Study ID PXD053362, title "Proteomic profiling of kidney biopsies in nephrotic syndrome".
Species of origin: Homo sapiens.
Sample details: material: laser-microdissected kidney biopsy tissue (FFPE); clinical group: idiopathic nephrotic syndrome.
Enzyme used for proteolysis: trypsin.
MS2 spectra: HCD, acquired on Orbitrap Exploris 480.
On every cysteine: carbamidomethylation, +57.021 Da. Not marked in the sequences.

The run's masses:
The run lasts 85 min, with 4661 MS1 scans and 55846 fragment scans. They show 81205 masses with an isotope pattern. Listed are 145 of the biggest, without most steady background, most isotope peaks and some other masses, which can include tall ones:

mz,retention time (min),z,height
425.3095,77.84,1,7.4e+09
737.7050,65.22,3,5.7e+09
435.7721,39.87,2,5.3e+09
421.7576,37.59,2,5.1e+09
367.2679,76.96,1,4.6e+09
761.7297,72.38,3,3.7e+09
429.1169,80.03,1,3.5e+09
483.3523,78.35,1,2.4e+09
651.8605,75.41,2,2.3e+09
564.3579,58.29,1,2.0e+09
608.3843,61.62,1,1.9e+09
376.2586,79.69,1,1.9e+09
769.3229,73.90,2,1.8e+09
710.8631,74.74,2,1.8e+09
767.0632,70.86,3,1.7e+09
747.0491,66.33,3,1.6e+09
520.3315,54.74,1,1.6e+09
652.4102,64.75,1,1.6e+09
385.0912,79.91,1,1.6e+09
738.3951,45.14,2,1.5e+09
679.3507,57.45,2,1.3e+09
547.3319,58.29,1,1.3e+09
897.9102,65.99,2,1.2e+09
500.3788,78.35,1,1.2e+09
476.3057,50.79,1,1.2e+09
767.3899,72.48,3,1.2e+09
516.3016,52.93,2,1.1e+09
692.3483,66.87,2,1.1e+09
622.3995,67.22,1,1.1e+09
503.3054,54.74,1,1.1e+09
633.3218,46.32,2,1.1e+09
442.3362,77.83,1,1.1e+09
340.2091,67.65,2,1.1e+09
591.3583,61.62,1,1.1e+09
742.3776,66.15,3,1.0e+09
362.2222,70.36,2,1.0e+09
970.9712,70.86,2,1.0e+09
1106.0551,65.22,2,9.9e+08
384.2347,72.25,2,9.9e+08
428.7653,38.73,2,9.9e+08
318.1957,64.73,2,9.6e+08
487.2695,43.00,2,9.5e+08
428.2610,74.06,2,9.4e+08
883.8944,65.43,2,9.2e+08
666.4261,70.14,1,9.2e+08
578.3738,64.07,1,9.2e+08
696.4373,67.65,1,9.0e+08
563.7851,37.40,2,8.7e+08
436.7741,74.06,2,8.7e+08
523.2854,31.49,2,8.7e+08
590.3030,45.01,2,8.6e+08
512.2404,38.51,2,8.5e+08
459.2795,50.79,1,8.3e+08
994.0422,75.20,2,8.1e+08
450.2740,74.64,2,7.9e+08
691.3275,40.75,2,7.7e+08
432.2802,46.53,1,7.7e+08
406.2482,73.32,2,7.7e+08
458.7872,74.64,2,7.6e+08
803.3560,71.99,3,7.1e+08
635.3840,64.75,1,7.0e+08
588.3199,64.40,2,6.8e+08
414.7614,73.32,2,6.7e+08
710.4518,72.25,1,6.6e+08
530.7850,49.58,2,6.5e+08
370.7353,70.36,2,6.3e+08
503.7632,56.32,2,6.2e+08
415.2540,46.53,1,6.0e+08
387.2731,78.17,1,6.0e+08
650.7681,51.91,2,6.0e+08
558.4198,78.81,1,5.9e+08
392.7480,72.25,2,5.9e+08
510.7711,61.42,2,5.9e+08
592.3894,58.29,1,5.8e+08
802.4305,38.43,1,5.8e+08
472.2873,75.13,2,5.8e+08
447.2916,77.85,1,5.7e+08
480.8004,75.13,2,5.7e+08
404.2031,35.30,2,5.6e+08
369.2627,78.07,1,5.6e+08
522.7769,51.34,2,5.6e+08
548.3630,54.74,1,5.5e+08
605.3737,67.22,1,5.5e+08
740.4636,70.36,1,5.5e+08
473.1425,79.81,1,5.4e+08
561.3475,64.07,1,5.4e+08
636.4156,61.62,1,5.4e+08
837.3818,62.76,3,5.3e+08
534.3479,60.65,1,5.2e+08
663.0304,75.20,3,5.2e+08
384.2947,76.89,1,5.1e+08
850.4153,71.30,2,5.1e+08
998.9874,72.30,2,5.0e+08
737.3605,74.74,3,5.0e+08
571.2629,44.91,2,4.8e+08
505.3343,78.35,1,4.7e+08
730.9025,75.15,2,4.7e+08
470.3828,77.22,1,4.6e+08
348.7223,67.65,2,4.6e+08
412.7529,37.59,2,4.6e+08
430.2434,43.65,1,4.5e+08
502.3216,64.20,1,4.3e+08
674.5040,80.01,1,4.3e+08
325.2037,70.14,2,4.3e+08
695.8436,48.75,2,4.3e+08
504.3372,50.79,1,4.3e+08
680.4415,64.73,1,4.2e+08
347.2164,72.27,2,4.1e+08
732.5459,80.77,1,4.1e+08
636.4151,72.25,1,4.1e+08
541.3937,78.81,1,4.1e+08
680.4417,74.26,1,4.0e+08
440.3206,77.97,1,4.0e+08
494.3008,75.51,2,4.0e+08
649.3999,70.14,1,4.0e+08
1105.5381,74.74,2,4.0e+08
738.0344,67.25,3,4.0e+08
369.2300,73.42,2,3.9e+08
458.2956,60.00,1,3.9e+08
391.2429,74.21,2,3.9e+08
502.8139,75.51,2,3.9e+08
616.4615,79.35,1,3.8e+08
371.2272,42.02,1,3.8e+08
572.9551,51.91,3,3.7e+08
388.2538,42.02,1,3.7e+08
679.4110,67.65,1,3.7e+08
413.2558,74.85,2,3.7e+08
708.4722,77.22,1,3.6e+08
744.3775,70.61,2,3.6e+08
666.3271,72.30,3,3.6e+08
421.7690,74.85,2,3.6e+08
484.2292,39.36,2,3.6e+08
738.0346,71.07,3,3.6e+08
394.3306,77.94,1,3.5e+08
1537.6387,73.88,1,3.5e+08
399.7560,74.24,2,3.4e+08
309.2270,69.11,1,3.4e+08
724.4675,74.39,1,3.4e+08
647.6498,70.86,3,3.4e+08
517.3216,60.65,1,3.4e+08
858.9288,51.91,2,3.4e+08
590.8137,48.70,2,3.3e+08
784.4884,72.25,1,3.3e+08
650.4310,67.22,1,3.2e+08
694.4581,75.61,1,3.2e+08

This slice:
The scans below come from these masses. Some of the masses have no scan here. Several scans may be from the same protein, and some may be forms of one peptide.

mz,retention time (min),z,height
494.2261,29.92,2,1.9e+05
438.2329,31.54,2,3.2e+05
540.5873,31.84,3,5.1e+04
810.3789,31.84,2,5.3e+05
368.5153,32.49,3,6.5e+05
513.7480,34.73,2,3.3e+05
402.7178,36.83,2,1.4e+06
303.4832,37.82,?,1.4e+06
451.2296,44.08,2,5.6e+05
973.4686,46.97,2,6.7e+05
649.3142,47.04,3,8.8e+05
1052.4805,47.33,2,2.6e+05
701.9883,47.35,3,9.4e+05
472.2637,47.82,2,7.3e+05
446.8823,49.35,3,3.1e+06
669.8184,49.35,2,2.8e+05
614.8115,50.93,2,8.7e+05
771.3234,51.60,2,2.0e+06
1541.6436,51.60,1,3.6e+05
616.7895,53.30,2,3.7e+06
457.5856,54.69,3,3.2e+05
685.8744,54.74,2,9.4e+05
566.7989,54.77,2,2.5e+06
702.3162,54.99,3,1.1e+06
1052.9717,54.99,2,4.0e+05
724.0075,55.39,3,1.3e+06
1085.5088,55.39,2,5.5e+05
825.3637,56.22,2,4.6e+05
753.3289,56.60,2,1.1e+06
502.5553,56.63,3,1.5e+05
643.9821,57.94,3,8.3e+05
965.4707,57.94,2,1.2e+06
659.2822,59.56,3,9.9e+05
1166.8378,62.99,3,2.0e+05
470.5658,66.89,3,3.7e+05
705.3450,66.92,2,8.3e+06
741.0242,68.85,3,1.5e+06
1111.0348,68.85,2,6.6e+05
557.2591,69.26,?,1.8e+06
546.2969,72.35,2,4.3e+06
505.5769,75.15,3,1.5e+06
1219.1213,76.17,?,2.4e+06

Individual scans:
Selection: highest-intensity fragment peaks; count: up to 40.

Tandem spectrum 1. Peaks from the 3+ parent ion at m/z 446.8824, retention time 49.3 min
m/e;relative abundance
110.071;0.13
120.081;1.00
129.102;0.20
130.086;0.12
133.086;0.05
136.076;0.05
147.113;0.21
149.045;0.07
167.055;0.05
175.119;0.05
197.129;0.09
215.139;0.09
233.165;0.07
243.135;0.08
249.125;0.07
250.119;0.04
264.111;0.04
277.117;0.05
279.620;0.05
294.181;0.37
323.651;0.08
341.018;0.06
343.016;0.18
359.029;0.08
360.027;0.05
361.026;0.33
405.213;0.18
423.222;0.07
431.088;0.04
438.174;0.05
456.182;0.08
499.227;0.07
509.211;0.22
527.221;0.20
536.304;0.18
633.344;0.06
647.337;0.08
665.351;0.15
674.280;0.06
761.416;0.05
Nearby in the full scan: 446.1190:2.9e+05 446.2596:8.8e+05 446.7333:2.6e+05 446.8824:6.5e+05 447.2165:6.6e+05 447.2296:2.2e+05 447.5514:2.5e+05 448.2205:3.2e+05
Peptide call: SSHGSAFELEFK, 99%
From: Cubilin (CUBN, O60494)
Explained peaks: immonium F at 120.081, y2 at 294.181, b6-H2O at 509.211, y1 at 147.113, b6 at 527.221, y1-H2O at 129.102, y4 at 536.304, y3-H2O at 405.213, y5 at 665.351, immonium H at 110.071, y1-NH3 at 130.086, int. EL-CO at 215.139, y5-H2O at 647.337, int. EL at 243.135, b5 at 456.182, int. FE-CO at 249.125, a6 at 499.227, y3 at 423.222, b7 at 674.280, int. FE at 277.117, b5-H2O at 438.174, b6++ at 264.111

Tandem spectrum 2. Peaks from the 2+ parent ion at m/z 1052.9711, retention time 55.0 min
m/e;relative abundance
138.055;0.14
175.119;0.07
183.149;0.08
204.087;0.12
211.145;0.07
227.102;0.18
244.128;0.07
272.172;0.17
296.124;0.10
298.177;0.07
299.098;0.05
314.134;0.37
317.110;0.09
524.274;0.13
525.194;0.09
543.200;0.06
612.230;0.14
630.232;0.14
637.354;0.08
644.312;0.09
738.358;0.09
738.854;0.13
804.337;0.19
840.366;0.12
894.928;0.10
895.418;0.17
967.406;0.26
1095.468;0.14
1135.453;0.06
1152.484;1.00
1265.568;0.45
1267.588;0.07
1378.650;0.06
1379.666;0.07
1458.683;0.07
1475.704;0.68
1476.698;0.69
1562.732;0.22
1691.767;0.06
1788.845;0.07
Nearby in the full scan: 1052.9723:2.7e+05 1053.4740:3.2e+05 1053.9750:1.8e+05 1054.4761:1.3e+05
Peptide call: N[Deamidated]GGSPESPIIGQYCGNSNPR, 95%
From: Cubilin (CUBN, O60494)
Explained peaks: y10 at 1152.484, y13 isotope at 1476.698, y13 at 1475.704, y11 at 1265.568, int. SPE at 314.134, y8 at 967.406, y14 at 1562.732, y7 at 804.337, int. PE at 227.102, y2 at 272.172, y9 at 1095.468, b7-H2O at 612.230, b7 at 630.232, int. PESPI at 524.274, y13++ isotope at 738.854, b9 at 840.366, int. SPE-H2O at 296.124, y16++ at 894.928, y6 at 644.312, b4 at 317.110, b6-H2O at 525.194, y13++ at 738.358, int. PESPII at 637.354, int. PI-CO at 183.149, y13-NH3 at 1458.683, int. PI at 211.145, y1 at 175.119, int. SPI at 298.177, y16 at 1788.845, b6 at 543.200, y10-NH3 at 1135.453, y12 at 1378.650, y15 at 1691.767, b4-H2O at 299.098

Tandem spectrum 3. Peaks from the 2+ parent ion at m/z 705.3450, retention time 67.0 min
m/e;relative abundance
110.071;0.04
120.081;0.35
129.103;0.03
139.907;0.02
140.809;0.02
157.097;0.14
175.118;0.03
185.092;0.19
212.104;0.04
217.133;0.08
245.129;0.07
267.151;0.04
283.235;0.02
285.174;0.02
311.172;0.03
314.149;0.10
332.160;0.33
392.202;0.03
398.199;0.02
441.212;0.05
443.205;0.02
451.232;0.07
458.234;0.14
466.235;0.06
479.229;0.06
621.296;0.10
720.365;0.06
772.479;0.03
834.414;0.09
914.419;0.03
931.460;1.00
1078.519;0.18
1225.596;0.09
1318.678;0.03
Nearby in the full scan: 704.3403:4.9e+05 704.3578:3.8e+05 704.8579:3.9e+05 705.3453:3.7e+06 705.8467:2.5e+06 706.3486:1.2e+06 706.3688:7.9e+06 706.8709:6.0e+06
Peptide call: SPFFPNVYPGER, 99%
From: Cubilin (CUBN, O60494)
Explained peaks: y8 at 931.460, immonium F at 120.081, b3 at 332.160, b2 at 185.092, y9 at 1078.519, a2 at 157.097, y4 at 458.234, y5 at 621.296, b3-H2O at 314.149, y10 at 1225.596, y7 at 834.414, int. PF-CO at 217.133, a4 at 451.232, int. PF at 245.129, y6 at 720.365, b4 at 479.229, y8++ at 466.235, y4-NH3 at 441.212, int. PN at 212.104, y1 at 175.118, int. PNV at 311.172

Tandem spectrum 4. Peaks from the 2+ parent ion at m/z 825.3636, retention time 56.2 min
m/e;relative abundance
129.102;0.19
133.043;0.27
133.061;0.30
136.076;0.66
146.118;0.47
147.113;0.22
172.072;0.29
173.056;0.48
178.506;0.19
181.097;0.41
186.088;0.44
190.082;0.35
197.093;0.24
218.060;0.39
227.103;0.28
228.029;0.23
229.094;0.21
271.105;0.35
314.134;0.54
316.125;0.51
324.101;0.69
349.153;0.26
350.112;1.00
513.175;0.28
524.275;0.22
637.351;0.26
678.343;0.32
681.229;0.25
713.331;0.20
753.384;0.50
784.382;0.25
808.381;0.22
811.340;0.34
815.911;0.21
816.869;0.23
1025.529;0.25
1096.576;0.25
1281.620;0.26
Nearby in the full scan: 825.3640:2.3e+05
Peptide call: NGGSPESPIIGQYCGN, 99%
From: Cubilin (CUBN, O60494)
Explained peaks: y3 at 350.112, immonium Y at 136.076, int. SPE at 314.134, b4 at 316.125, y2-NH3 at 173.056, y2 at 190.082, y7 at 811.340, y1 at 133.061, b2 at 172.072, y4 at 513.175, immonium C(cam) at 133.043, int. PESPII at 637.351, int. GQY at 349.153, y6-NH3 at 681.229, int. PESPI at 524.275, b3 at 229.094

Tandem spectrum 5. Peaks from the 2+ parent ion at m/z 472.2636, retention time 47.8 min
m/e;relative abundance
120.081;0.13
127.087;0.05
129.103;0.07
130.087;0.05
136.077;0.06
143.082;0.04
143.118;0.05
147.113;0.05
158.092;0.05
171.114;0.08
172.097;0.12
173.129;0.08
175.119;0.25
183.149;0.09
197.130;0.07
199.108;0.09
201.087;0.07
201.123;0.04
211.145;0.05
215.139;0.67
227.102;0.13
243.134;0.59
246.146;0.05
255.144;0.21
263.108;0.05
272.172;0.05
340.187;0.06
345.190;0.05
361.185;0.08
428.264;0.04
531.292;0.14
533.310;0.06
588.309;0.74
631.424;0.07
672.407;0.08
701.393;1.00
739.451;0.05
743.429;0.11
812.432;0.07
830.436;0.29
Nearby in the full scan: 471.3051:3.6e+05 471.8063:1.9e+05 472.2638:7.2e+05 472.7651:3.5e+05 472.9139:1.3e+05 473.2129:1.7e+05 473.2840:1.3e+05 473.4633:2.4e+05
Peptide call: LELGGLGER, 99%
From: Sodium/potassium-transporting ATPase subunit alpha-1 (ATP1A1, P05023) (or a close relative)
Explained peaks: y7 at 701.393, y6 at 588.309, a2 at 215.139, b2 at 243.134, y8 at 830.436, y1 at 175.119, y5 at 531.292, y3 at 361.185, int. LG at 171.114, y8-H2O at 812.432, y1-NH3 at 158.092, int. LG-CO at 143.118

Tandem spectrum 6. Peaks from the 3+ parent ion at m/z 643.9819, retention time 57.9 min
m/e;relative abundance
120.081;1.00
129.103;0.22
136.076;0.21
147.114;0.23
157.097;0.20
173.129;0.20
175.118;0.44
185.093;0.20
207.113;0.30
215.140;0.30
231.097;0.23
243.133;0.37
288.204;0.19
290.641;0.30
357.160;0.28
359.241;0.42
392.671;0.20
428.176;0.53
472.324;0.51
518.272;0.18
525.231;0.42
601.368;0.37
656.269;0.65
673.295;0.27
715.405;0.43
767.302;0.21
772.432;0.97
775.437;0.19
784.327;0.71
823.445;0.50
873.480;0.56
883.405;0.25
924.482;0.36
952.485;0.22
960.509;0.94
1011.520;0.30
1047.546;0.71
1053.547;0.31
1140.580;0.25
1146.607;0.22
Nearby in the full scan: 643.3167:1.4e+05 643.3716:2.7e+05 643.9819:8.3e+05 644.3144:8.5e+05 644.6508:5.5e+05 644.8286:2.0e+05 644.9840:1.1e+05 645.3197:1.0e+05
Peptide call: SPENPMQVSSTGNELAIR, 98%
From: Cubilin (CUBN, O60494)
Explained peaks: y7 at 772.432, y9 at 960.509, y10 at 1047.546, b7 at 784.327, b6 at 656.269, y8 at 873.480, b4 at 428.176, y4 at 472.324, y1 at 175.118, y6 at 715.405, y3 at 359.241, b5 at 525.231, int. EL at 243.133, y5 at 601.368, int. EL-CO at 215.140, int. PMQ at 357.160, b8 at 883.405, y11 at 1146.607, b7-NH3 at 767.302, b2 at 185.093, a2 at 157.097, y2 at 288.204

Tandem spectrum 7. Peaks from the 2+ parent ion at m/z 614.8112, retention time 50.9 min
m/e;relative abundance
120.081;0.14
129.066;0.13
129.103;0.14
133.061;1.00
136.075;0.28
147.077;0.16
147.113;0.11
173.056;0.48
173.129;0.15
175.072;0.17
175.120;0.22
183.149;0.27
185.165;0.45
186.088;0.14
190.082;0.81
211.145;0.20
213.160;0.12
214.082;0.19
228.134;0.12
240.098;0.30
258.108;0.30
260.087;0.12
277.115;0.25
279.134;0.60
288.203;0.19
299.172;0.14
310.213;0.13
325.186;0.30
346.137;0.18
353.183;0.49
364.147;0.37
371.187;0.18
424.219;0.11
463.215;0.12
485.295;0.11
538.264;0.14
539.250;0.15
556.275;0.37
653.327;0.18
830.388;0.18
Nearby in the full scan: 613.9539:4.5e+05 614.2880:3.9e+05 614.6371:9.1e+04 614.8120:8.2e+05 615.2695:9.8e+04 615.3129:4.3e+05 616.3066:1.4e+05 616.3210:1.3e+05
Peptide call: EQLANPIVSSGN, 99%
From: Cubilin (CUBN, O60494)
Explained peaks: y1 at 133.061, y2 at 190.082, b3-H2O at 353.183, y2-NH3 at 173.056, int. IV-CO at 185.165, y4 at 364.147, b5 at 556.275, b2-H2O at 240.098, b2 at 258.108, int. NPI at 325.186, int. PI-CO at 183.149, y3 at 277.115, int. PI at 211.145, y4-H2O at 346.137, b6 at 653.327, b3 at 371.187, int. SS at 175.072, int. SS-CO at 147.077, b5-NH3 at 539.250, int. AN at 186.088, b5-H2O at 538.264, int. LAN at 299.172, int. PIV at 310.213, int. IV at 213.160, y5 at 463.215, y3-NH3 at 260.087, b4-H2O at 424.219

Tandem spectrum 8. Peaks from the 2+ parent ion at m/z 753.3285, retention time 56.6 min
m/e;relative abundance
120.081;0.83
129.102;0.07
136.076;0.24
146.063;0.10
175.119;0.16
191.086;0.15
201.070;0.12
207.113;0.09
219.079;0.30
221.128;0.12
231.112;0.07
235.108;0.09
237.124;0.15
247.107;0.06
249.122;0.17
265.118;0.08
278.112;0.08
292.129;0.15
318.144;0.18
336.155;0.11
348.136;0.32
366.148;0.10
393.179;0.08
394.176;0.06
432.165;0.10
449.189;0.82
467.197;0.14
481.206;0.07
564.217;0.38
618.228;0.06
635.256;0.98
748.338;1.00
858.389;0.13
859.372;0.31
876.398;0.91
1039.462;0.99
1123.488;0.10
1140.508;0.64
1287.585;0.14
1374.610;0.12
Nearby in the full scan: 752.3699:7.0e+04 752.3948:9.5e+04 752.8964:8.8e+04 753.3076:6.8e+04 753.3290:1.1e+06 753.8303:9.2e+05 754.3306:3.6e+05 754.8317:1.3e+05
Peptide call: MSFTYQIADCNR, 99%
From: Cubilin (CUBN, O60494)
Explained peaks: y6 at 748.338, y8 at 1039.462, y5 at 635.256, y7 at 876.398, immonium F at 120.081, y3 at 449.189, y9 at 1140.508, y4 at 564.217, b3-H2O at 348.136, y7-NH3 at 859.372, b2 at 219.079, immonium Y at 136.076, int. SFT-H2O at 318.144, int. FT at 249.122, y1 at 175.119, a2 at 191.086, int. YQ at 292.129, int. TY-CO at 237.124, b4 at 467.197, y10 at 1287.585, y7-H2O at 858.389, y11 at 1374.610, int. FT-CO at 221.128, b2-H2O at 201.070, int. SFT at 336.155, b3 at 366.148, y3-NH3 at 432.165, y9-NH3 at 1123.488, int. SF-CO at 207.113, int. SF at 235.108, int. TYQ at 393.179, int. TY at 265.118, int. FT-H2O at 231.112, y5-NH3 at 618.228, int. TY-H2O at 247.107

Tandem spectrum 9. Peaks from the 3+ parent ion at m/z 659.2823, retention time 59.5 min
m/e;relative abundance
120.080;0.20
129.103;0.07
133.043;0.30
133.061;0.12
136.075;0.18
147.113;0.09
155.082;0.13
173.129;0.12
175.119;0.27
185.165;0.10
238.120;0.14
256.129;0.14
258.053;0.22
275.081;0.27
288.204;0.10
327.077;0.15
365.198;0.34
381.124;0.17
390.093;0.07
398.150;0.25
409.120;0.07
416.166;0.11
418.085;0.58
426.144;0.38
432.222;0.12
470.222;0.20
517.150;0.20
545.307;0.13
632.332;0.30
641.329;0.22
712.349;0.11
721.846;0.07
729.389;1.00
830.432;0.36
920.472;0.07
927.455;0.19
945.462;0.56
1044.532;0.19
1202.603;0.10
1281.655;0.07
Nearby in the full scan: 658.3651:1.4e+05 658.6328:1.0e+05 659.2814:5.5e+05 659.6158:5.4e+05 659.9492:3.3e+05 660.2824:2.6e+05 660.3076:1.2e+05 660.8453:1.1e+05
Peptide call: none found

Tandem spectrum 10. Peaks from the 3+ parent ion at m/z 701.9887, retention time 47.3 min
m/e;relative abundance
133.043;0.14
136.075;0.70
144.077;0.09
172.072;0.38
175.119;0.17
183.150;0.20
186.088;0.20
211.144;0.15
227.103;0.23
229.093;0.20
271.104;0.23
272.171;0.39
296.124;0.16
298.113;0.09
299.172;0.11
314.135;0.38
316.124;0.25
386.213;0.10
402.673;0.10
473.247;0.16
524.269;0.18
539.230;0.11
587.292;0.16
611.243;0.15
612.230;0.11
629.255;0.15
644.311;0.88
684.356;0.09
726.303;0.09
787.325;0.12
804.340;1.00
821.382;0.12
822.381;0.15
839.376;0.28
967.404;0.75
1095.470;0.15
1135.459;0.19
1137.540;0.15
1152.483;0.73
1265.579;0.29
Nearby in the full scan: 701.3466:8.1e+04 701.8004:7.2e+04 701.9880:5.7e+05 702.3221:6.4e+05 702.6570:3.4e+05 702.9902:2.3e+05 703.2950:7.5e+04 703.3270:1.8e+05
Compared with scan 2, this peptide measures about 0.98 Da lighter. The peaks in common include that scan's y1, y2, y6, y7, y8, y9, y10 and y11. Shifted by that mass: that scan's b4 to 316.124, b7 to 629.255, b9 to 839.376.
Peptide call: NGGSPESPIIGQYCGNSNPR, 99%
From: Cubilin (CUBN, O60494)
Explained peaks: y7 at 804.340, y6 at 644.311, y8 at 967.404, y10 at 1152.483, immonium Y at 136.075, y2 at 272.171, int. SPE at 314.135, b2 at 172.072, y11 at 1265.579, b9 at 839.376, b4 at 316.124, int. PE at 227.103, b3 at 229.093, int. PI-CO at 183.150, int. GQ at 186.088, y10-NH3 at 1135.459, int. PESPI at 524.269, y1 at 175.119, y5 at 587.292, y4 at 473.247, int. SPE-H2O at 296.124, y9 at 1095.470, int. PI at 211.144, b12 at 1137.540, b7 at 629.255, b7-H2O at 611.243, immonium C(cam) at 133.043, y7-NH3 at 787.325, b9-H2O at 821.382, int. IGQ at 299.172, y9-H2O++ at 539.230, b7-NH3 at 612.230, y7++ at 402.673, y3 at 386.213, b8 at 726.303, b4-H2O at 298.113, a2 at 144.077

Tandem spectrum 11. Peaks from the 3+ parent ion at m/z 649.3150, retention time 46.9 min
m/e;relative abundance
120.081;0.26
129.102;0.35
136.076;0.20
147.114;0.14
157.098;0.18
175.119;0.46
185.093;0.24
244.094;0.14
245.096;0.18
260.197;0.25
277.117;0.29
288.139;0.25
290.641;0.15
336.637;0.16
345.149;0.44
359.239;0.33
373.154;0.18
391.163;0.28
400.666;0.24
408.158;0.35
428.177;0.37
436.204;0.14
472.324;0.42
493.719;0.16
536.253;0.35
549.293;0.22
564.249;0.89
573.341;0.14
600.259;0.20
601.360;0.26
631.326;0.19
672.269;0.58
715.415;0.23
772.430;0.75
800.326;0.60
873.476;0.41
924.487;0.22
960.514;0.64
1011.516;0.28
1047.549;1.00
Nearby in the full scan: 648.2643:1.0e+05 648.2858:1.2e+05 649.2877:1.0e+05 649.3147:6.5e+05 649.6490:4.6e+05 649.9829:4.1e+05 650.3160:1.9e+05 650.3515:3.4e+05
Against scan 6, the neutral mass is about 16.00 Da heavier. The peaks in common include that scan's y3, y4, y5, y6, y7, y8, y9 and y10. Moved by the same mass: that scan's b6 to 672.269, b7 to 800.326.
Peptide call: SPENPM[Oxidation]QVSSTGNELAIR, 98%
From: Cubilin (CUBN, O60494)
Explained peaks: y10 at 1047.549, y7 at 772.430, y9 at 960.514, b7 at 800.326, b6 at 672.269, y1 at 175.119, y4 at 472.324, y8 at 873.476, b4 at 428.177, y3 at 359.239, y5 at 601.360, b2 at 185.093, y6 at 715.415, a2 at 157.098, int. PM[Oxidation]Q at 373.154, int. PM[Oxidation] at 245.096, int. EN at 244.094

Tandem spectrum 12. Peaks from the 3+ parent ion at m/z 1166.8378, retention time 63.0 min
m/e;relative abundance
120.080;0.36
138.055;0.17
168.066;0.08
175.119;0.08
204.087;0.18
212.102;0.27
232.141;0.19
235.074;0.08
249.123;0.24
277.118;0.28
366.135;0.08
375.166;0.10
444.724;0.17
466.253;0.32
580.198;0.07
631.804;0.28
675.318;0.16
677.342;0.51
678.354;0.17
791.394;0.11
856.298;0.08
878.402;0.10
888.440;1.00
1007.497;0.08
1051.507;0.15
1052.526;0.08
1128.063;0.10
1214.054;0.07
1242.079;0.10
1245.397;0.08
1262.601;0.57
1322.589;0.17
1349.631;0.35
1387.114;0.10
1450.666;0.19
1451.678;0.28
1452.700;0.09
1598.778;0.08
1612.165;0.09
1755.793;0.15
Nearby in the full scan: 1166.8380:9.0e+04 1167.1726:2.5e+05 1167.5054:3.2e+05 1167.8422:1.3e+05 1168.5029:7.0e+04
Peptide call: FESSM[Oxidation]EECGGDLQGSIGTFTSPNYPNPNPHGR, 90%
From: Cubilin (CUBN, O60494)
Explained peaks: y8 at 888.440, y11 at 1262.601, y6 at 677.342, immonium F at 120.080, y12 at 1349.631, y4 at 466.253, y11++ at 631.804, y13 isotope at 1451.678, b2 at 277.118, int. PN at 212.102, a2 at 249.123, y2 at 232.141, y13 at 1450.666, y8++ at 444.724, y12++ at 675.318, y16 at 1755.793, y9 at 1051.507, y7 at 791.394, int. PNY at 375.166, y24++ at 1242.079, y16++ at 878.402, b7 at 856.298, b11 at 1245.397, y1 at 175.119, int. SM[Oxidation] at 235.074, b5-H2O at 580.198

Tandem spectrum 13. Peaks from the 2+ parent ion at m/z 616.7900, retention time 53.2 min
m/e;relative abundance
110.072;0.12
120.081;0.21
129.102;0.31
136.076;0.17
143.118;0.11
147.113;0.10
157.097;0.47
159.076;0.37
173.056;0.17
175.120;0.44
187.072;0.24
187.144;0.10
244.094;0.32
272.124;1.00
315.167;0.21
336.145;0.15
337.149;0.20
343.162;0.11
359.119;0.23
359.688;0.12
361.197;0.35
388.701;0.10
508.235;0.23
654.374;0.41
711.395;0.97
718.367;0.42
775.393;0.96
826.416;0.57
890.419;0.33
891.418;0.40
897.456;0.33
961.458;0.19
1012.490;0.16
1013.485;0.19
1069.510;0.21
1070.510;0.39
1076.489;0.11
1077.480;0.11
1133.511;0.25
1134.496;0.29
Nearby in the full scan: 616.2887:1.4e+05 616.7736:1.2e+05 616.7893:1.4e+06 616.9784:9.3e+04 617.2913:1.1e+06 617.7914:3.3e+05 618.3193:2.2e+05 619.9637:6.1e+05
Peptide call: VGDADGPLM[Oxidation]WR, 99%
From: Cubilin (CUBN, O60494)
Explained peaks: b3 at 272.124, y6-CH4SO at 711.395, y6 at 775.393, b2 at 157.097, y1 at 175.120, y5 at 718.367, y5-CH4SO at 654.374, int. DA-CO at 159.076, y2 at 361.197, y8-CH4SO at 897.456, y7 at 890.419, int. GDA at 244.094, a2 at 129.102, y10 at 1133.511, int. DA at 187.072, int. GDAD at 359.119, y3 at 508.235, y10-CH4SO at 1069.510, a4 at 315.167, y9-CH4SO isotope at 1013.485, y8 at 961.458, int. GD at 173.056, y9-CH4SO at 1012.490, y5++ at 359.688, b4 at 343.162, y9 at 1076.489

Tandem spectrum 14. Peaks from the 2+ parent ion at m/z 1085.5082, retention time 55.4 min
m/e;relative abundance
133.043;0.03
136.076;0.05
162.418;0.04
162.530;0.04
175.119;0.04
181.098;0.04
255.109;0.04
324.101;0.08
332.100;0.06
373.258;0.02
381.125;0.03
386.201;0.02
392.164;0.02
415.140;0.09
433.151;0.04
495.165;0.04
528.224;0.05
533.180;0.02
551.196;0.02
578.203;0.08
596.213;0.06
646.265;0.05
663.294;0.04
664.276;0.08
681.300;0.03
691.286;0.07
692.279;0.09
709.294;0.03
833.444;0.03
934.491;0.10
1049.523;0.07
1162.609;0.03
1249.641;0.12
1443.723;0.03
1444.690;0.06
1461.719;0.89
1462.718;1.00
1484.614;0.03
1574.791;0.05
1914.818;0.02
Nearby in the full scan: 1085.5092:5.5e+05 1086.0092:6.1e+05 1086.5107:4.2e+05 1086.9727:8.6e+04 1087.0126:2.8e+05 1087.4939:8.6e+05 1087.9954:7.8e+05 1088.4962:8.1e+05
Peptide call: YCGNTIPDSIDTSSNTAVVR, 99%
From: Cubilin (CUBN, O60494)
Explained peaks: y14 isotope at 1462.718, y14 at 1461.719, y12 at 1249.641, y9 at 934.491, b6-NH3 at 692.279, b5-H2O at 578.203, b2 at 324.101, b6-H2O at 691.286, y10 at 1049.523, b5 at 596.213, int. CGN at 332.100, y14-NH3 at 1444.690, y15 at 1574.791, immonium Y at 136.076, y1 at 175.119, b4 at 495.165, int. CGNT at 433.151, a6 at 681.300, b6 at 709.294, y11 at 1162.609, y8 at 833.444, b3 at 381.125, immonium C(cam) at 133.043, y14-H2O at 1443.723, int. GNTI at 386.201, y3 at 373.258

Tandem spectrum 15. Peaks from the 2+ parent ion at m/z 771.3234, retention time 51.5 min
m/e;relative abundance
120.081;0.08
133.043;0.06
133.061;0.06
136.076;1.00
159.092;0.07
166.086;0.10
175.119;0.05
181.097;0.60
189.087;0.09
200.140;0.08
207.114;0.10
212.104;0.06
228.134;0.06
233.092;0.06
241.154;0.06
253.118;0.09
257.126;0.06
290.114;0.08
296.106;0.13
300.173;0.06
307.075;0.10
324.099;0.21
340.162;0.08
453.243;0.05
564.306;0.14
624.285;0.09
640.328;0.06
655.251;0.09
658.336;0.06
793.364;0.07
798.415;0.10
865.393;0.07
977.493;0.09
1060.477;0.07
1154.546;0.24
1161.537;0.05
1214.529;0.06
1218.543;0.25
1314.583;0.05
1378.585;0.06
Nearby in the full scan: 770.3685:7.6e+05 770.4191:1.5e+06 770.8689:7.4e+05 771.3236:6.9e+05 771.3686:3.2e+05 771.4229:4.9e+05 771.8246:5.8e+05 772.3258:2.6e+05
Peptide call: YCGTDM[Oxidation]PHPITSF, 98%
From: Cubilin (CUBN, O60494)
Explained peaks: immonium Y at 136.076, y11 at 1218.543, y11-CH4SO at 1154.546, b2 at 324.099, y5 at 564.306, a2 at 296.106, y1 at 166.086, y7 at 798.415, int. TS at 189.087, y2 at 253.118, immonium F at 120.081, y9 at 1060.477, immonium C(cam) at 133.043, y12 at 1378.585, y12-CH4SO at 1314.583, y10 at 1161.537

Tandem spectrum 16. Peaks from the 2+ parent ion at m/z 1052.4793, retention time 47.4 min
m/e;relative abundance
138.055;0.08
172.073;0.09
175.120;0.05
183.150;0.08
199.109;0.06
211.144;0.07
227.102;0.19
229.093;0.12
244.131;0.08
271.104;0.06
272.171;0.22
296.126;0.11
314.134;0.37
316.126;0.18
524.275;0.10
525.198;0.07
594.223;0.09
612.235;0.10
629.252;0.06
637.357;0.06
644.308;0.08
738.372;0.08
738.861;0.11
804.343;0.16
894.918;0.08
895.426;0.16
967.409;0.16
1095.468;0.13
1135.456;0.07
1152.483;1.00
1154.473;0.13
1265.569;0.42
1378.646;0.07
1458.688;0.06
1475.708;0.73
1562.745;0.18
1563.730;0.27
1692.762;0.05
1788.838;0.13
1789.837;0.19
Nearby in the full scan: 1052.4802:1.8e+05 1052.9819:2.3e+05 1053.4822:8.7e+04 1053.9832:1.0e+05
Same neutral mass as scan 10, in a different charge state and at about the same time. Recurring here: scan 10's y1, y2, y6, y7, y8, y9, y10 and y11.
Peptide call: NGGSPESPIIGQYCGNSNPR, 99%
From: Cubilin (CUBN, O60494)
Explained peaks: y10 at 1152.483, y13 at 1475.708, y11 at 1265.569, int. SPE at 314.134, y2 at 272.171, y16 isotope at 1789.837, int. PE at 227.102, b4 at 316.126, y14 at 1562.745, y16++ isotope at 895.426, y7 at 804.343, y8 at 967.409, y16 at 1788.838, y9 at 1095.468, b3 at 229.093, int. SPE-H2O at 296.126, int. PESPI at 524.275, b7-NH3 at 612.235, b2 at 172.073, int. PI-CO at 183.150, y16++ at 894.918, y6 at 644.308, int. PI at 211.144, b6-NH3 at 525.198, y10-NH3 at 1135.456, y12 at 1378.646, int. PE-CO at 199.109, b7 at 629.252, int. PESPII at 637.357, y13-NH3 at 1458.688, y1 at 175.120

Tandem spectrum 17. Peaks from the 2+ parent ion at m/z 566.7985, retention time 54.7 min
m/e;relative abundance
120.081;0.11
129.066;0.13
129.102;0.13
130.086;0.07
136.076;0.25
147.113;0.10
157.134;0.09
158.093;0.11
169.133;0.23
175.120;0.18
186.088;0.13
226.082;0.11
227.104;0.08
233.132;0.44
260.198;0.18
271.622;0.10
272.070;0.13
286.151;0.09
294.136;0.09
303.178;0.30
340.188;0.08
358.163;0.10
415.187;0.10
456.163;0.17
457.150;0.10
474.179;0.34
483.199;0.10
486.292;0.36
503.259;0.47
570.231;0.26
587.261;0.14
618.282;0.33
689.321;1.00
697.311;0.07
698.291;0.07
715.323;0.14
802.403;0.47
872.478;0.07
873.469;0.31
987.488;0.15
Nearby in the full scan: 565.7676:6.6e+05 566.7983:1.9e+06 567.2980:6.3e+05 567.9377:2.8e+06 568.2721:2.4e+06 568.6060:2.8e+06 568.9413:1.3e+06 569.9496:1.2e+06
Peptide call: no confident match

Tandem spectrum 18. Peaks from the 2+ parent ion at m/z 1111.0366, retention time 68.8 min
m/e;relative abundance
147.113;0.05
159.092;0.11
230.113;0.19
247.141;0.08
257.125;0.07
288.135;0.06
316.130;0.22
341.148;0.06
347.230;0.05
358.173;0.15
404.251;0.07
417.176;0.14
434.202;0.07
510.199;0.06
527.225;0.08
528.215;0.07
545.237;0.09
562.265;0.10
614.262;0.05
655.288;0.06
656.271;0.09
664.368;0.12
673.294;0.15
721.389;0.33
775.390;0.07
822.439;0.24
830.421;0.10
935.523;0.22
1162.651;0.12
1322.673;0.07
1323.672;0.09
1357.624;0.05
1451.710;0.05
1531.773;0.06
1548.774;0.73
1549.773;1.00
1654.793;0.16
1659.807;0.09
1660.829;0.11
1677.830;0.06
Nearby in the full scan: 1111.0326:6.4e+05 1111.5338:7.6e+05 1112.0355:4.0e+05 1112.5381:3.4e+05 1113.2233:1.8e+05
Peptide call: WETQQPECGGILTGPYGSIK, 99%
From: Cubilin (CUBN, O60494)
Explained peaks: y15 isotope at 1549.773, y15 at 1548.774, y7 at 721.389, y8 at 822.439, b2 at 316.130, y9 at 935.523, int. TQ at 230.113, int. TQQ at 358.173, b5 at 673.294, b3 at 417.176, y6 at 664.368, y12 at 1162.651, immonium W at 159.092, y13 isotope at 1323.672, y16-NH3 at 1659.807, b4 at 545.237, b5-NH3 at 656.271, b4-H2O at 527.225, y4 at 404.251, y13 at 1322.673, b4-NH3 at 528.215, int. QQ at 257.125, a2 at 288.135, b5-H2O at 655.288, y14 at 1451.710, y1 at 147.113, y3 at 347.230, int. PECGGI at 614.262

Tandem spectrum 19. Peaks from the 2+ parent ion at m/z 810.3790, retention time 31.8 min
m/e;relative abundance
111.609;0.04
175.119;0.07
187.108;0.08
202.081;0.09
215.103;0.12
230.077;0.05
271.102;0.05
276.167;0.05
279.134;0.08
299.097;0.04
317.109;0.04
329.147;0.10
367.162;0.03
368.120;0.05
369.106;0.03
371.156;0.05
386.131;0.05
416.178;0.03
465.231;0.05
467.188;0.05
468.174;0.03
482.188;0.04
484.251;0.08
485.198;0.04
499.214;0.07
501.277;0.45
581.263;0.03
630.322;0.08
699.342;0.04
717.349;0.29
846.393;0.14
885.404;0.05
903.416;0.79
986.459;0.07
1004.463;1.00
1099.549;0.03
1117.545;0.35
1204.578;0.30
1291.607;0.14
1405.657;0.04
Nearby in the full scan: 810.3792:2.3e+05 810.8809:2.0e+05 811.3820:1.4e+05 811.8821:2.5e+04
Peptide call: VDNSSLTGESEPQTR, 99%
From: Sodium/potassium-transporting ATPase subunit alpha-1 (ATP1A1, P05023) (or a close relative)
Explained peaks: y9 at 1004.463, b9 at 903.416, y4 at 501.277, y10 at 1117.545, y11 at 1204.578, b7 at 717.349, y7 at 846.393, y12 at 1291.607, b2 at 215.103, b3 at 329.147, int. NS at 202.081, y5 at 630.322, y4-NH3 at 484.251, a2 at 187.108, y1 at 175.119, y9-H2O at 986.459, y2 at 276.167, int. DN at 230.077, b9-H2O at 885.404, b7-H2O at 699.342, int. DNS-H2O at 299.097, y13 at 1405.657, int. DNS at 317.109, b5-H2O at 485.198, y10-H2O at 1099.549, b4 at 416.178

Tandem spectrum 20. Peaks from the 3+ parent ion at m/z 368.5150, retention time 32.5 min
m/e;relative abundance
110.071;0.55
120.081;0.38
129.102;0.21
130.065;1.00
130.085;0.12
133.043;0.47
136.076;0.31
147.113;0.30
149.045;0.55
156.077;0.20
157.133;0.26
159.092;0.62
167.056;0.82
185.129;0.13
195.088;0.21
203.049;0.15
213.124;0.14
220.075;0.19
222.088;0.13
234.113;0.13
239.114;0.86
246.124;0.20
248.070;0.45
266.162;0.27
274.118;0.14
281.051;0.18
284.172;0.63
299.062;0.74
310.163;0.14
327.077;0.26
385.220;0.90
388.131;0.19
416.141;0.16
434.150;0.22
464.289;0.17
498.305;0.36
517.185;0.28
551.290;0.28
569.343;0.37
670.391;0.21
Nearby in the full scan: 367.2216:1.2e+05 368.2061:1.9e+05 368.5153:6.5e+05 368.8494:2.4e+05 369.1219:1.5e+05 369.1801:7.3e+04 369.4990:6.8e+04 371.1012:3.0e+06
Peptide call: CSWTAITHK, 99%
From: Cubilin (CUBN, O60494)
Explained peaks: y3 at 385.220, int. TH at 239.114, y2 at 284.172, immonium W at 159.092, immonium H at 110.071, a1 at 133.043, b2 at 248.070, y5 at 569.343, y4 at 498.305, y1 at 147.113, b4-H2O at 517.185, y2-H2O at 266.162, int. AI-CO at 157.133, b3 at 434.150, y1-H2O at 129.102, y6 at 670.391, int. SW-CO at 246.124, a2 at 220.075, b3-H2O at 416.141, int. SW at 274.118, int. AI at 185.129, y1-NH3 at 130.085

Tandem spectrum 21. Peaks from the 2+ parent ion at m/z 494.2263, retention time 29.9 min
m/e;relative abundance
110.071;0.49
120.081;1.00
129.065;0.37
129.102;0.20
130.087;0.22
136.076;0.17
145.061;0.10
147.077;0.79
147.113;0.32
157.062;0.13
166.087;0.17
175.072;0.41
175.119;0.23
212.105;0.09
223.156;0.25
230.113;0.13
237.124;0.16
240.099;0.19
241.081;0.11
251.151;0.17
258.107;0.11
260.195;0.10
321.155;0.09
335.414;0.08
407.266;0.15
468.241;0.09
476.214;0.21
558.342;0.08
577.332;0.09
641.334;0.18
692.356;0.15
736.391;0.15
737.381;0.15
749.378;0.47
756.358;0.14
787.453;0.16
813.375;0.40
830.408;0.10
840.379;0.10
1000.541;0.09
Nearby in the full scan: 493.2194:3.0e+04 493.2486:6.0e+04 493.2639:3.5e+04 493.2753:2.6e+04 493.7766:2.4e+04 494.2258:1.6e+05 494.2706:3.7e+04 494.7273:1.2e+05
Peptide call: SSGDSM[Oxidation]FIK, 99%
From: Cubilin (CUBN, O60494)
Explained peaks: immonium F at 120.081, a2 at 147.077, b2 at 175.072, y7 at 813.375, y1 at 147.113, y1-NH3 at 130.087, y1-H2O at 129.102, y5 at 641.334, y3 at 407.266, y6 at 756.358, b2-H2O at 157.062, int. SG at 145.061, y2 at 260.195, y5-CH4SO at 577.332

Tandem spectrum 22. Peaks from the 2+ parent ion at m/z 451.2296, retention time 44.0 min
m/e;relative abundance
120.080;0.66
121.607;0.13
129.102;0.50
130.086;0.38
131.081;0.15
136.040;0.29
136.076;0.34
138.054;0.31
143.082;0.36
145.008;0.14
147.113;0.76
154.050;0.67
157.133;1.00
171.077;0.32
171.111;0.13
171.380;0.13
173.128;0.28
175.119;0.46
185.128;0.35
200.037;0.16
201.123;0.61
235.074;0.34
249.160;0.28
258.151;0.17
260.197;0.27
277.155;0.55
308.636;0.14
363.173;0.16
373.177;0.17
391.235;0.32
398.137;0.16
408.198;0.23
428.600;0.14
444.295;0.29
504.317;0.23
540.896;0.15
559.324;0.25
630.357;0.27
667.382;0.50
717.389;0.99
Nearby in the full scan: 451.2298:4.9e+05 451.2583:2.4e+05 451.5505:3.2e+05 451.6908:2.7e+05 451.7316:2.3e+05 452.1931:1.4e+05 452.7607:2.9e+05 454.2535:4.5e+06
Peptide call: SM[Oxidation]YLMIK, 99%
From: Dehydrogenase/reductase SDR family member 6 (BDH2, Q9BUT1)
Explained peaks: y1 at 147.113, y5 at 667.382, y1-H2O at 129.102, y1-NH3 at 130.086, immonium Y at 136.076, b2 at 235.074, y3 at 391.235, b2-CH4SO at 171.077, y2 at 260.197, y4 at 504.317, b3 at 398.137

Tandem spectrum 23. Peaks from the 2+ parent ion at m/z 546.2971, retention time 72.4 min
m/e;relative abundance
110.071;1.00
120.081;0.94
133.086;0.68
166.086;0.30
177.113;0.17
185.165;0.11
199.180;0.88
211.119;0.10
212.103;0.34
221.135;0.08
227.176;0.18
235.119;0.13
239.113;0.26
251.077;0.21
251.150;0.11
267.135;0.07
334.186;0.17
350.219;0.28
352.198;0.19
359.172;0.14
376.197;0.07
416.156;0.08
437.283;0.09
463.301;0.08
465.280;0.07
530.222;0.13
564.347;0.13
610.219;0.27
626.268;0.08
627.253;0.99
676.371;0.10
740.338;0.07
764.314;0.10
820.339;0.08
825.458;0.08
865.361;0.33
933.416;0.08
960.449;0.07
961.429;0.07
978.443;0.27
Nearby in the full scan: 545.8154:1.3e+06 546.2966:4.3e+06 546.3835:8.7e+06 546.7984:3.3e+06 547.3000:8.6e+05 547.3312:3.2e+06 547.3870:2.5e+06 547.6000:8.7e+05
Peptide call: VIHLTFNTF, 80%
From: Cubilin (CUBN, O60494), if the peptide is right
Explained peaks: immonium H at 110.071, immonium F at 120.081, y1 at 166.086, b3 at 350.219, int. HLT at 352.198, int. HLT-H2O at 334.186, b5 at 564.347, a2 at 185.165, b7 at 825.458, b4 at 463.301, int. IHLT at 465.280, y2 at 267.135

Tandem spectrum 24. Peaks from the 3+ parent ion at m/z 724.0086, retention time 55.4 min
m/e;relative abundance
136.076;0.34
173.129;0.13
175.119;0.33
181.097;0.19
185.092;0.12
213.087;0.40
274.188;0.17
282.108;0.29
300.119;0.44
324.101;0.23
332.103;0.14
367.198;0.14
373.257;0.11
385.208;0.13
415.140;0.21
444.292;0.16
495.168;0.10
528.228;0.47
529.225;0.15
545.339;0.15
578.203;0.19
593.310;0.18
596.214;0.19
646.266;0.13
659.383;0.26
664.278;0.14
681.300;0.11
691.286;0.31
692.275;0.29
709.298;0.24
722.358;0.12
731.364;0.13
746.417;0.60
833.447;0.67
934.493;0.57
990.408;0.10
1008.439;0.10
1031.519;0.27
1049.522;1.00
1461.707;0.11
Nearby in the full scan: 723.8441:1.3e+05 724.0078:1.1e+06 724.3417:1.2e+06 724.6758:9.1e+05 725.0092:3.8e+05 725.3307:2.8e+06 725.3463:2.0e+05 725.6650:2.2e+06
The same neutral mass as scan 14, in a different charge state and at about the same time. Recurring here: that scan's b5, b6, y1, y3, y8, y9, y10 and y14.
Peptide call: YCGNTIPDSIDTSSNTAVVR, 99%
From: Cubilin (CUBN, O60494)
Explained peaks: y10 at 1049.522, y8 at 833.447, y7 at 746.417, y9 at 934.493, int. PDSID at 528.228, int. PDS at 300.119, int. PD at 213.087, immonium Y at 136.076, y1 at 175.119, b6-H2O at 691.286, int. PDS-H2O at 282.108, b6-NH3 at 692.275, y10-H2O at 1031.519, y6 at 659.383, b6 at 709.298, b2 at 324.101, b5 at 596.214, b5-H2O at 578.203, y2 at 274.188, y4 at 444.292, y5 at 545.339, int. CGN at 332.103, y14++ at 731.364, int. PD-CO at 185.092, y14-H2O++ at 722.358, a6 at 681.300, y14 at 1461.707, y3 at 373.257, b4 at 495.168, b9-H2O at 990.408

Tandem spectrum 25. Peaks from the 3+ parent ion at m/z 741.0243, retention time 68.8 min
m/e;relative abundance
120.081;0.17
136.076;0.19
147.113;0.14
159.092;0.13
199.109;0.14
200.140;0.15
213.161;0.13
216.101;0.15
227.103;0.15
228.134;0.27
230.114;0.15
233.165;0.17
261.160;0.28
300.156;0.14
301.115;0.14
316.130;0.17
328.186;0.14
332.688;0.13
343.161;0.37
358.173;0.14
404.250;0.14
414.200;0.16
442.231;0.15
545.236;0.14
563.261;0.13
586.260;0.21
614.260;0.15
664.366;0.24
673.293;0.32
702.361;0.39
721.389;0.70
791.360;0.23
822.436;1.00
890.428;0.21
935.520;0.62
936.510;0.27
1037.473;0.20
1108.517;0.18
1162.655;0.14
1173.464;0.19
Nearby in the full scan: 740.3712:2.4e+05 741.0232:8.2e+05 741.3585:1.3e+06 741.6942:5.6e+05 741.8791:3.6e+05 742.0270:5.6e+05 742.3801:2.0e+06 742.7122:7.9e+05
Same neutral mass as scan 18, at another charge and at about the same time. Recurring here: scan 18's b5, y1, y4, y6, y7, y8, y9 and y12.
Peptide call: WETQQPECGGILTGPYGSIK, 99%
From: Cubilin (CUBN, O60494)
Explained peaks: y8 at 822.436, y7 at 721.389, y9 at 935.520, b5 at 673.293, int. GGI at 228.134, y6 at 664.366, b10 at 1173.464, immonium Y at 136.076, b2 at 316.130, int. PE at 227.103, int. TQ at 230.114, int. PECGGI at 614.260, y12 at 1162.655, b4 at 545.236, y1 at 147.113, int. TQQ at 358.173, int. PE-CO at 199.109, y4 at 404.250, y6++ at 332.688, immonium W at 159.092

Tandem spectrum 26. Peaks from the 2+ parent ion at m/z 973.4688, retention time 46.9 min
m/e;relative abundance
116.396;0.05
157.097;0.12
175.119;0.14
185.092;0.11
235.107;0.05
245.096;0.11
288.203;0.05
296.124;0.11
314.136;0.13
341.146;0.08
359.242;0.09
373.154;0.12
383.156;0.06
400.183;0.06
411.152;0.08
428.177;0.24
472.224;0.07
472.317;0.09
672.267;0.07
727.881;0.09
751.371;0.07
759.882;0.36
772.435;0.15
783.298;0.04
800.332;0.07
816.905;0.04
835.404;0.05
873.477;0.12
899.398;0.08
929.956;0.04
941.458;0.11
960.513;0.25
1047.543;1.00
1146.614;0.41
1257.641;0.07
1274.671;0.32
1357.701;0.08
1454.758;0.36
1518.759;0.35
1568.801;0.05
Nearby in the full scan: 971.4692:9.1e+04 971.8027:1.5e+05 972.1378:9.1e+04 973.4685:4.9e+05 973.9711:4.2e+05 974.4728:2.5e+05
Same neutral mass as scan 11, in a different charge state and at about the same time. The peaks in common include that scan's b6, b7, y1, y3, y7, y8, y9 and y10.
Peptide call: SPENPM[Oxidation]QVSSTGNELAIR, 99%
From: Cubilin (CUBN, O60494)
Explained peaks: y10 at 1047.543, y11 at 1146.614, y14++ at 759.882, y14-CH4SO at 1454.758, y14 at 1518.759, y12 at 1274.671, y9 at 960.513, b4 at 428.177, y7 at 772.435, y1 at 175.119, b3 at 314.136, y8 at 873.477, a2 at 157.097, int. PM[Oxidation]Q at 373.154, int. PM[Oxidation] at 245.096, b2 at 185.092, b3-H2O at 296.124, y14-CH4SO++ at 727.881, y3 at 359.242, int. PEN at 341.146, y13-CH4SO at 1357.701, b8 at 899.398, b4-NH3 at 411.152, y12-NH3 at 1257.641, int. PM[Oxidation]QV at 472.224, b7 at 800.332, b6 at 672.267, y14-NH3++ at 751.371, a4 at 400.183, y15-CH4SO at 1568.801, y2 at 288.203, y17++ at 929.956, b7-NH3 at 783.298, y15++ at 816.905

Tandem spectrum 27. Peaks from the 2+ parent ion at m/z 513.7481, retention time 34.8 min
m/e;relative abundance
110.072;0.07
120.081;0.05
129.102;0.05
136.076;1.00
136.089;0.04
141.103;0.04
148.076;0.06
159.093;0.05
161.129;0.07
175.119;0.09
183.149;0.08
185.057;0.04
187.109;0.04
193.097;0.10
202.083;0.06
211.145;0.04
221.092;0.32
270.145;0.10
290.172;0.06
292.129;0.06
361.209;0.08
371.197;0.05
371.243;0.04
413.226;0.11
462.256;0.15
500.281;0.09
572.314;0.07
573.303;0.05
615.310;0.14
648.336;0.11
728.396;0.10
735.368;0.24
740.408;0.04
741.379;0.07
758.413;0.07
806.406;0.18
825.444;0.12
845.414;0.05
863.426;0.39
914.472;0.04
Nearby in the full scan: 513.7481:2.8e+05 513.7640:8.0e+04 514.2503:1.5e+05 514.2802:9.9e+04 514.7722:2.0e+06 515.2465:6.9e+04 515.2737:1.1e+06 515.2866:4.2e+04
Peptide call: YGASWTAE[Methyl]K, 65% or YGASWTAEK[Methyl], 25%
Positional isomers that this scan does not fully resolve.
From: Neprilysin (MME, P08473)
Explained peaks (best match): immonium Y at 136.076, y8 at 863.426, b2 at 221.092, y6 at 735.368, y7 at 806.406, y4 at 462.256, y5 at 648.336, a2 at 193.097, y3 at 361.209, b3 at 292.129, y2 at 290.172, y1-H2O at 129.102, y8-H2O at 845.414, immonium W at 159.093

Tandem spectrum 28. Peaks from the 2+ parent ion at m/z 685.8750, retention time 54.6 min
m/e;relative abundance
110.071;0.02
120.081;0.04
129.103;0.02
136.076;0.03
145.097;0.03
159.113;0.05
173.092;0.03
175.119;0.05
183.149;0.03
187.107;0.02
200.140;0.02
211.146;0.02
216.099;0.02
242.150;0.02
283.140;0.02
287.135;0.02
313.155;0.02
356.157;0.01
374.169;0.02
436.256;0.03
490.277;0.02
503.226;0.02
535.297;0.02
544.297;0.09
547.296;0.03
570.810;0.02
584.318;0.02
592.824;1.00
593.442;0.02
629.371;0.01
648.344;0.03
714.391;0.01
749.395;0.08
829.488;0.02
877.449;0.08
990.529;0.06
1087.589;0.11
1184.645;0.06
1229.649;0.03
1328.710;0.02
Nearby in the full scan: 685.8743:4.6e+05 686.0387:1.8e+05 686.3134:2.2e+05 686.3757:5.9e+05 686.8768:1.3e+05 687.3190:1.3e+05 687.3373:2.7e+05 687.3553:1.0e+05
Peptide call: SVPPLQTTGPFAR, 99%
From: Cubilin (CUBN, O60494)
Explained peaks: y11++ at 592.824, y10 at 1087.589, y10++ at 544.297, y8 at 877.449, y7 at 749.395, y9 at 990.529, y11 at 1184.645, y1 at 175.119, a2 at 159.113, immonium F at 120.081, y6 at 648.344, int. PL-CO at 183.149, y5 at 547.296, int. PPLQ at 436.256, int. LQ at 242.150, y10-H2O++ at 535.297, y11-NH3++ at 584.318, b2 at 187.107, y4 at 490.277, int. PL at 211.146

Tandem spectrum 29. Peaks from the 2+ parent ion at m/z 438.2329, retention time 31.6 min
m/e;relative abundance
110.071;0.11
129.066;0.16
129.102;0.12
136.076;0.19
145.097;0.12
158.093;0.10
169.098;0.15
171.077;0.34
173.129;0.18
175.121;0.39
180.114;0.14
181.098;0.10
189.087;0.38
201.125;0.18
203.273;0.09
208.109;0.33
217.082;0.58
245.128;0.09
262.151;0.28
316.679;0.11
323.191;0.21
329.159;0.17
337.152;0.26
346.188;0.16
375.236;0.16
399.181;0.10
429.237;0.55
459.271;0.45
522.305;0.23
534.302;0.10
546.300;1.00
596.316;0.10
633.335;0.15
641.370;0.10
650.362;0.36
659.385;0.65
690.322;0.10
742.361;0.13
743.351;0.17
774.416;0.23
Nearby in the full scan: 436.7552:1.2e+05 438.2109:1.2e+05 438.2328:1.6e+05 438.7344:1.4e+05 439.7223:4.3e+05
Peptide call: TDLSINGR, 99%
From: Cubilin (CUBN, O60494)
Explained peaks: y5 at 546.300, y6 at 659.385, b2 at 217.082, p-H2O++ at 429.237, y4 at 459.271, y1 at 175.121, a2 at 189.087, y7 at 774.416, int. LS at 201.125, int. LS-CO at 173.129, y3-NH3 at 329.159, y3 at 346.188, y1-NH3 at 158.093, b4-H2O at 399.181, y6-H2O at 641.370

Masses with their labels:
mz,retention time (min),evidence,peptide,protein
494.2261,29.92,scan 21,SSGDSM[Oxidation]FIK,CUBN
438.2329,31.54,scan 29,TDLSINGR,CUBN
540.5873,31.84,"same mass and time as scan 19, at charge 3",VDNSSLTGESEPQTR,ATP1A1 (or a close relative)
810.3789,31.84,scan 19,VDNSSLTGESEPQTR,ATP1A1 (or a close relative)
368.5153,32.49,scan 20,CSWTAITHK,CUBN
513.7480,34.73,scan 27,YGASWTAE[Methyl]K (site uncertain),MME
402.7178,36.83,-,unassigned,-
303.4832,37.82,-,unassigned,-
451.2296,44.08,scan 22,SM[Oxidation]YLMIK,BDH2
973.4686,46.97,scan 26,SPENPM[Oxidation]QVSSTGNELAIR,CUBN
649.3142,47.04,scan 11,SPENPM[Oxidation]QVSSTGNELAIR,CUBN
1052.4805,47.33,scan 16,NGGSPESPIIGQYCGNSNPR,CUBN
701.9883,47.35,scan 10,NGGSPESPIIGQYCGNSNPR,CUBN
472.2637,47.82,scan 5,LELGGLGER,ATP1A1 (or a close relative)
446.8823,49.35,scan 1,SSHGSAFELEFK,CUBN
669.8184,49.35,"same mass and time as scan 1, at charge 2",SSHGSAFELEFK,CUBN
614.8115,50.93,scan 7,EQLANPIVSSGN,CUBN
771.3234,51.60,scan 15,YCGTDM[Oxidation]PHPITSF,CUBN
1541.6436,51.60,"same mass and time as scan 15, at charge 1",YCGTDM[Oxidation]PHPITSF,CUBN
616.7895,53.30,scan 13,VGDADGPLM[Oxidation]WR,CUBN
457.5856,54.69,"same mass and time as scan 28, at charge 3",SVPPLQTTGPFAR,CUBN
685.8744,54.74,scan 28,SVPPLQTTGPFAR,CUBN
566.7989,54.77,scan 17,unassigned,-
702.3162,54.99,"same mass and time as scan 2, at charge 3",N[Deamidated]GGSPESPIIGQYCGNSNPR,CUBN
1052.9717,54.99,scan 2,N[Deamidated]GGSPESPIIGQYCGNSNPR,CUBN
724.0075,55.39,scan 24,YCGNTIPDSIDTSSNTAVVR,CUBN
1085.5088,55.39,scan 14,YCGNTIPDSIDTSSNTAVVR,CUBN
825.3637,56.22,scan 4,NGGSPESPIIGQYCGN,CUBN
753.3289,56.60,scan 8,MSFTYQIADCNR,CUBN
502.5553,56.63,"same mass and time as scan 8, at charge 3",MSFTYQIADCNR,CUBN
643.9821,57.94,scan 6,SPENPMQVSSTGNELAIR,CUBN
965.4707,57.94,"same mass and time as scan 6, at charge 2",SPENPMQVSSTGNELAIR,CUBN
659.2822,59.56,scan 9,unassigned,-
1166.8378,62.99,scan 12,FESSM[Oxidation]EECGGDLQGSIGTFTSPNYPNPNPHGR,CUBN
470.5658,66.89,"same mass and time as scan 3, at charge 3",SPFFPNVYPGER,CUBN
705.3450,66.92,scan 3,SPFFPNVYPGER,CUBN
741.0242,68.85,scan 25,WETQQPECGGILTGPYGSIK,CUBN
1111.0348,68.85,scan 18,WETQQPECGGILTGPYGSIK,CUBN
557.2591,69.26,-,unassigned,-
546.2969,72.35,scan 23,VIHLTFNTF (uncertain),"CUBN, if the peptide is right"
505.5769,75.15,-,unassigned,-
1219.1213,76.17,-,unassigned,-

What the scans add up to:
- Scans 1, 2, 3, 4, 6, 7, 8, 10, 11, 12, 13, 14, 15, 16, 18, 20, 21, 24, 25, 26, 28 and 29: 16 peptides of Cubilin (CUBN, O60494). These scans cover residues 583-602, 669-681, 829-840, 1197-1208, 1250-1258, 1470-1487, 1490-1497, 1584-1595, 1696-1708, 2410-2429, 2445-2476, 2637-2647, 2751-2770, 2831-2839 and 3386-3397 of its 3623 residues. Scan 23 may belong here too.
- Scans 5 and 19: 2 peptides of Sodium/potassium-transporting ATPase subunit alpha-1 (ATP1A1, P05023). These scans cover residues 213-227 and 543-551 of its 1023 residues. Each could also come from a close relative.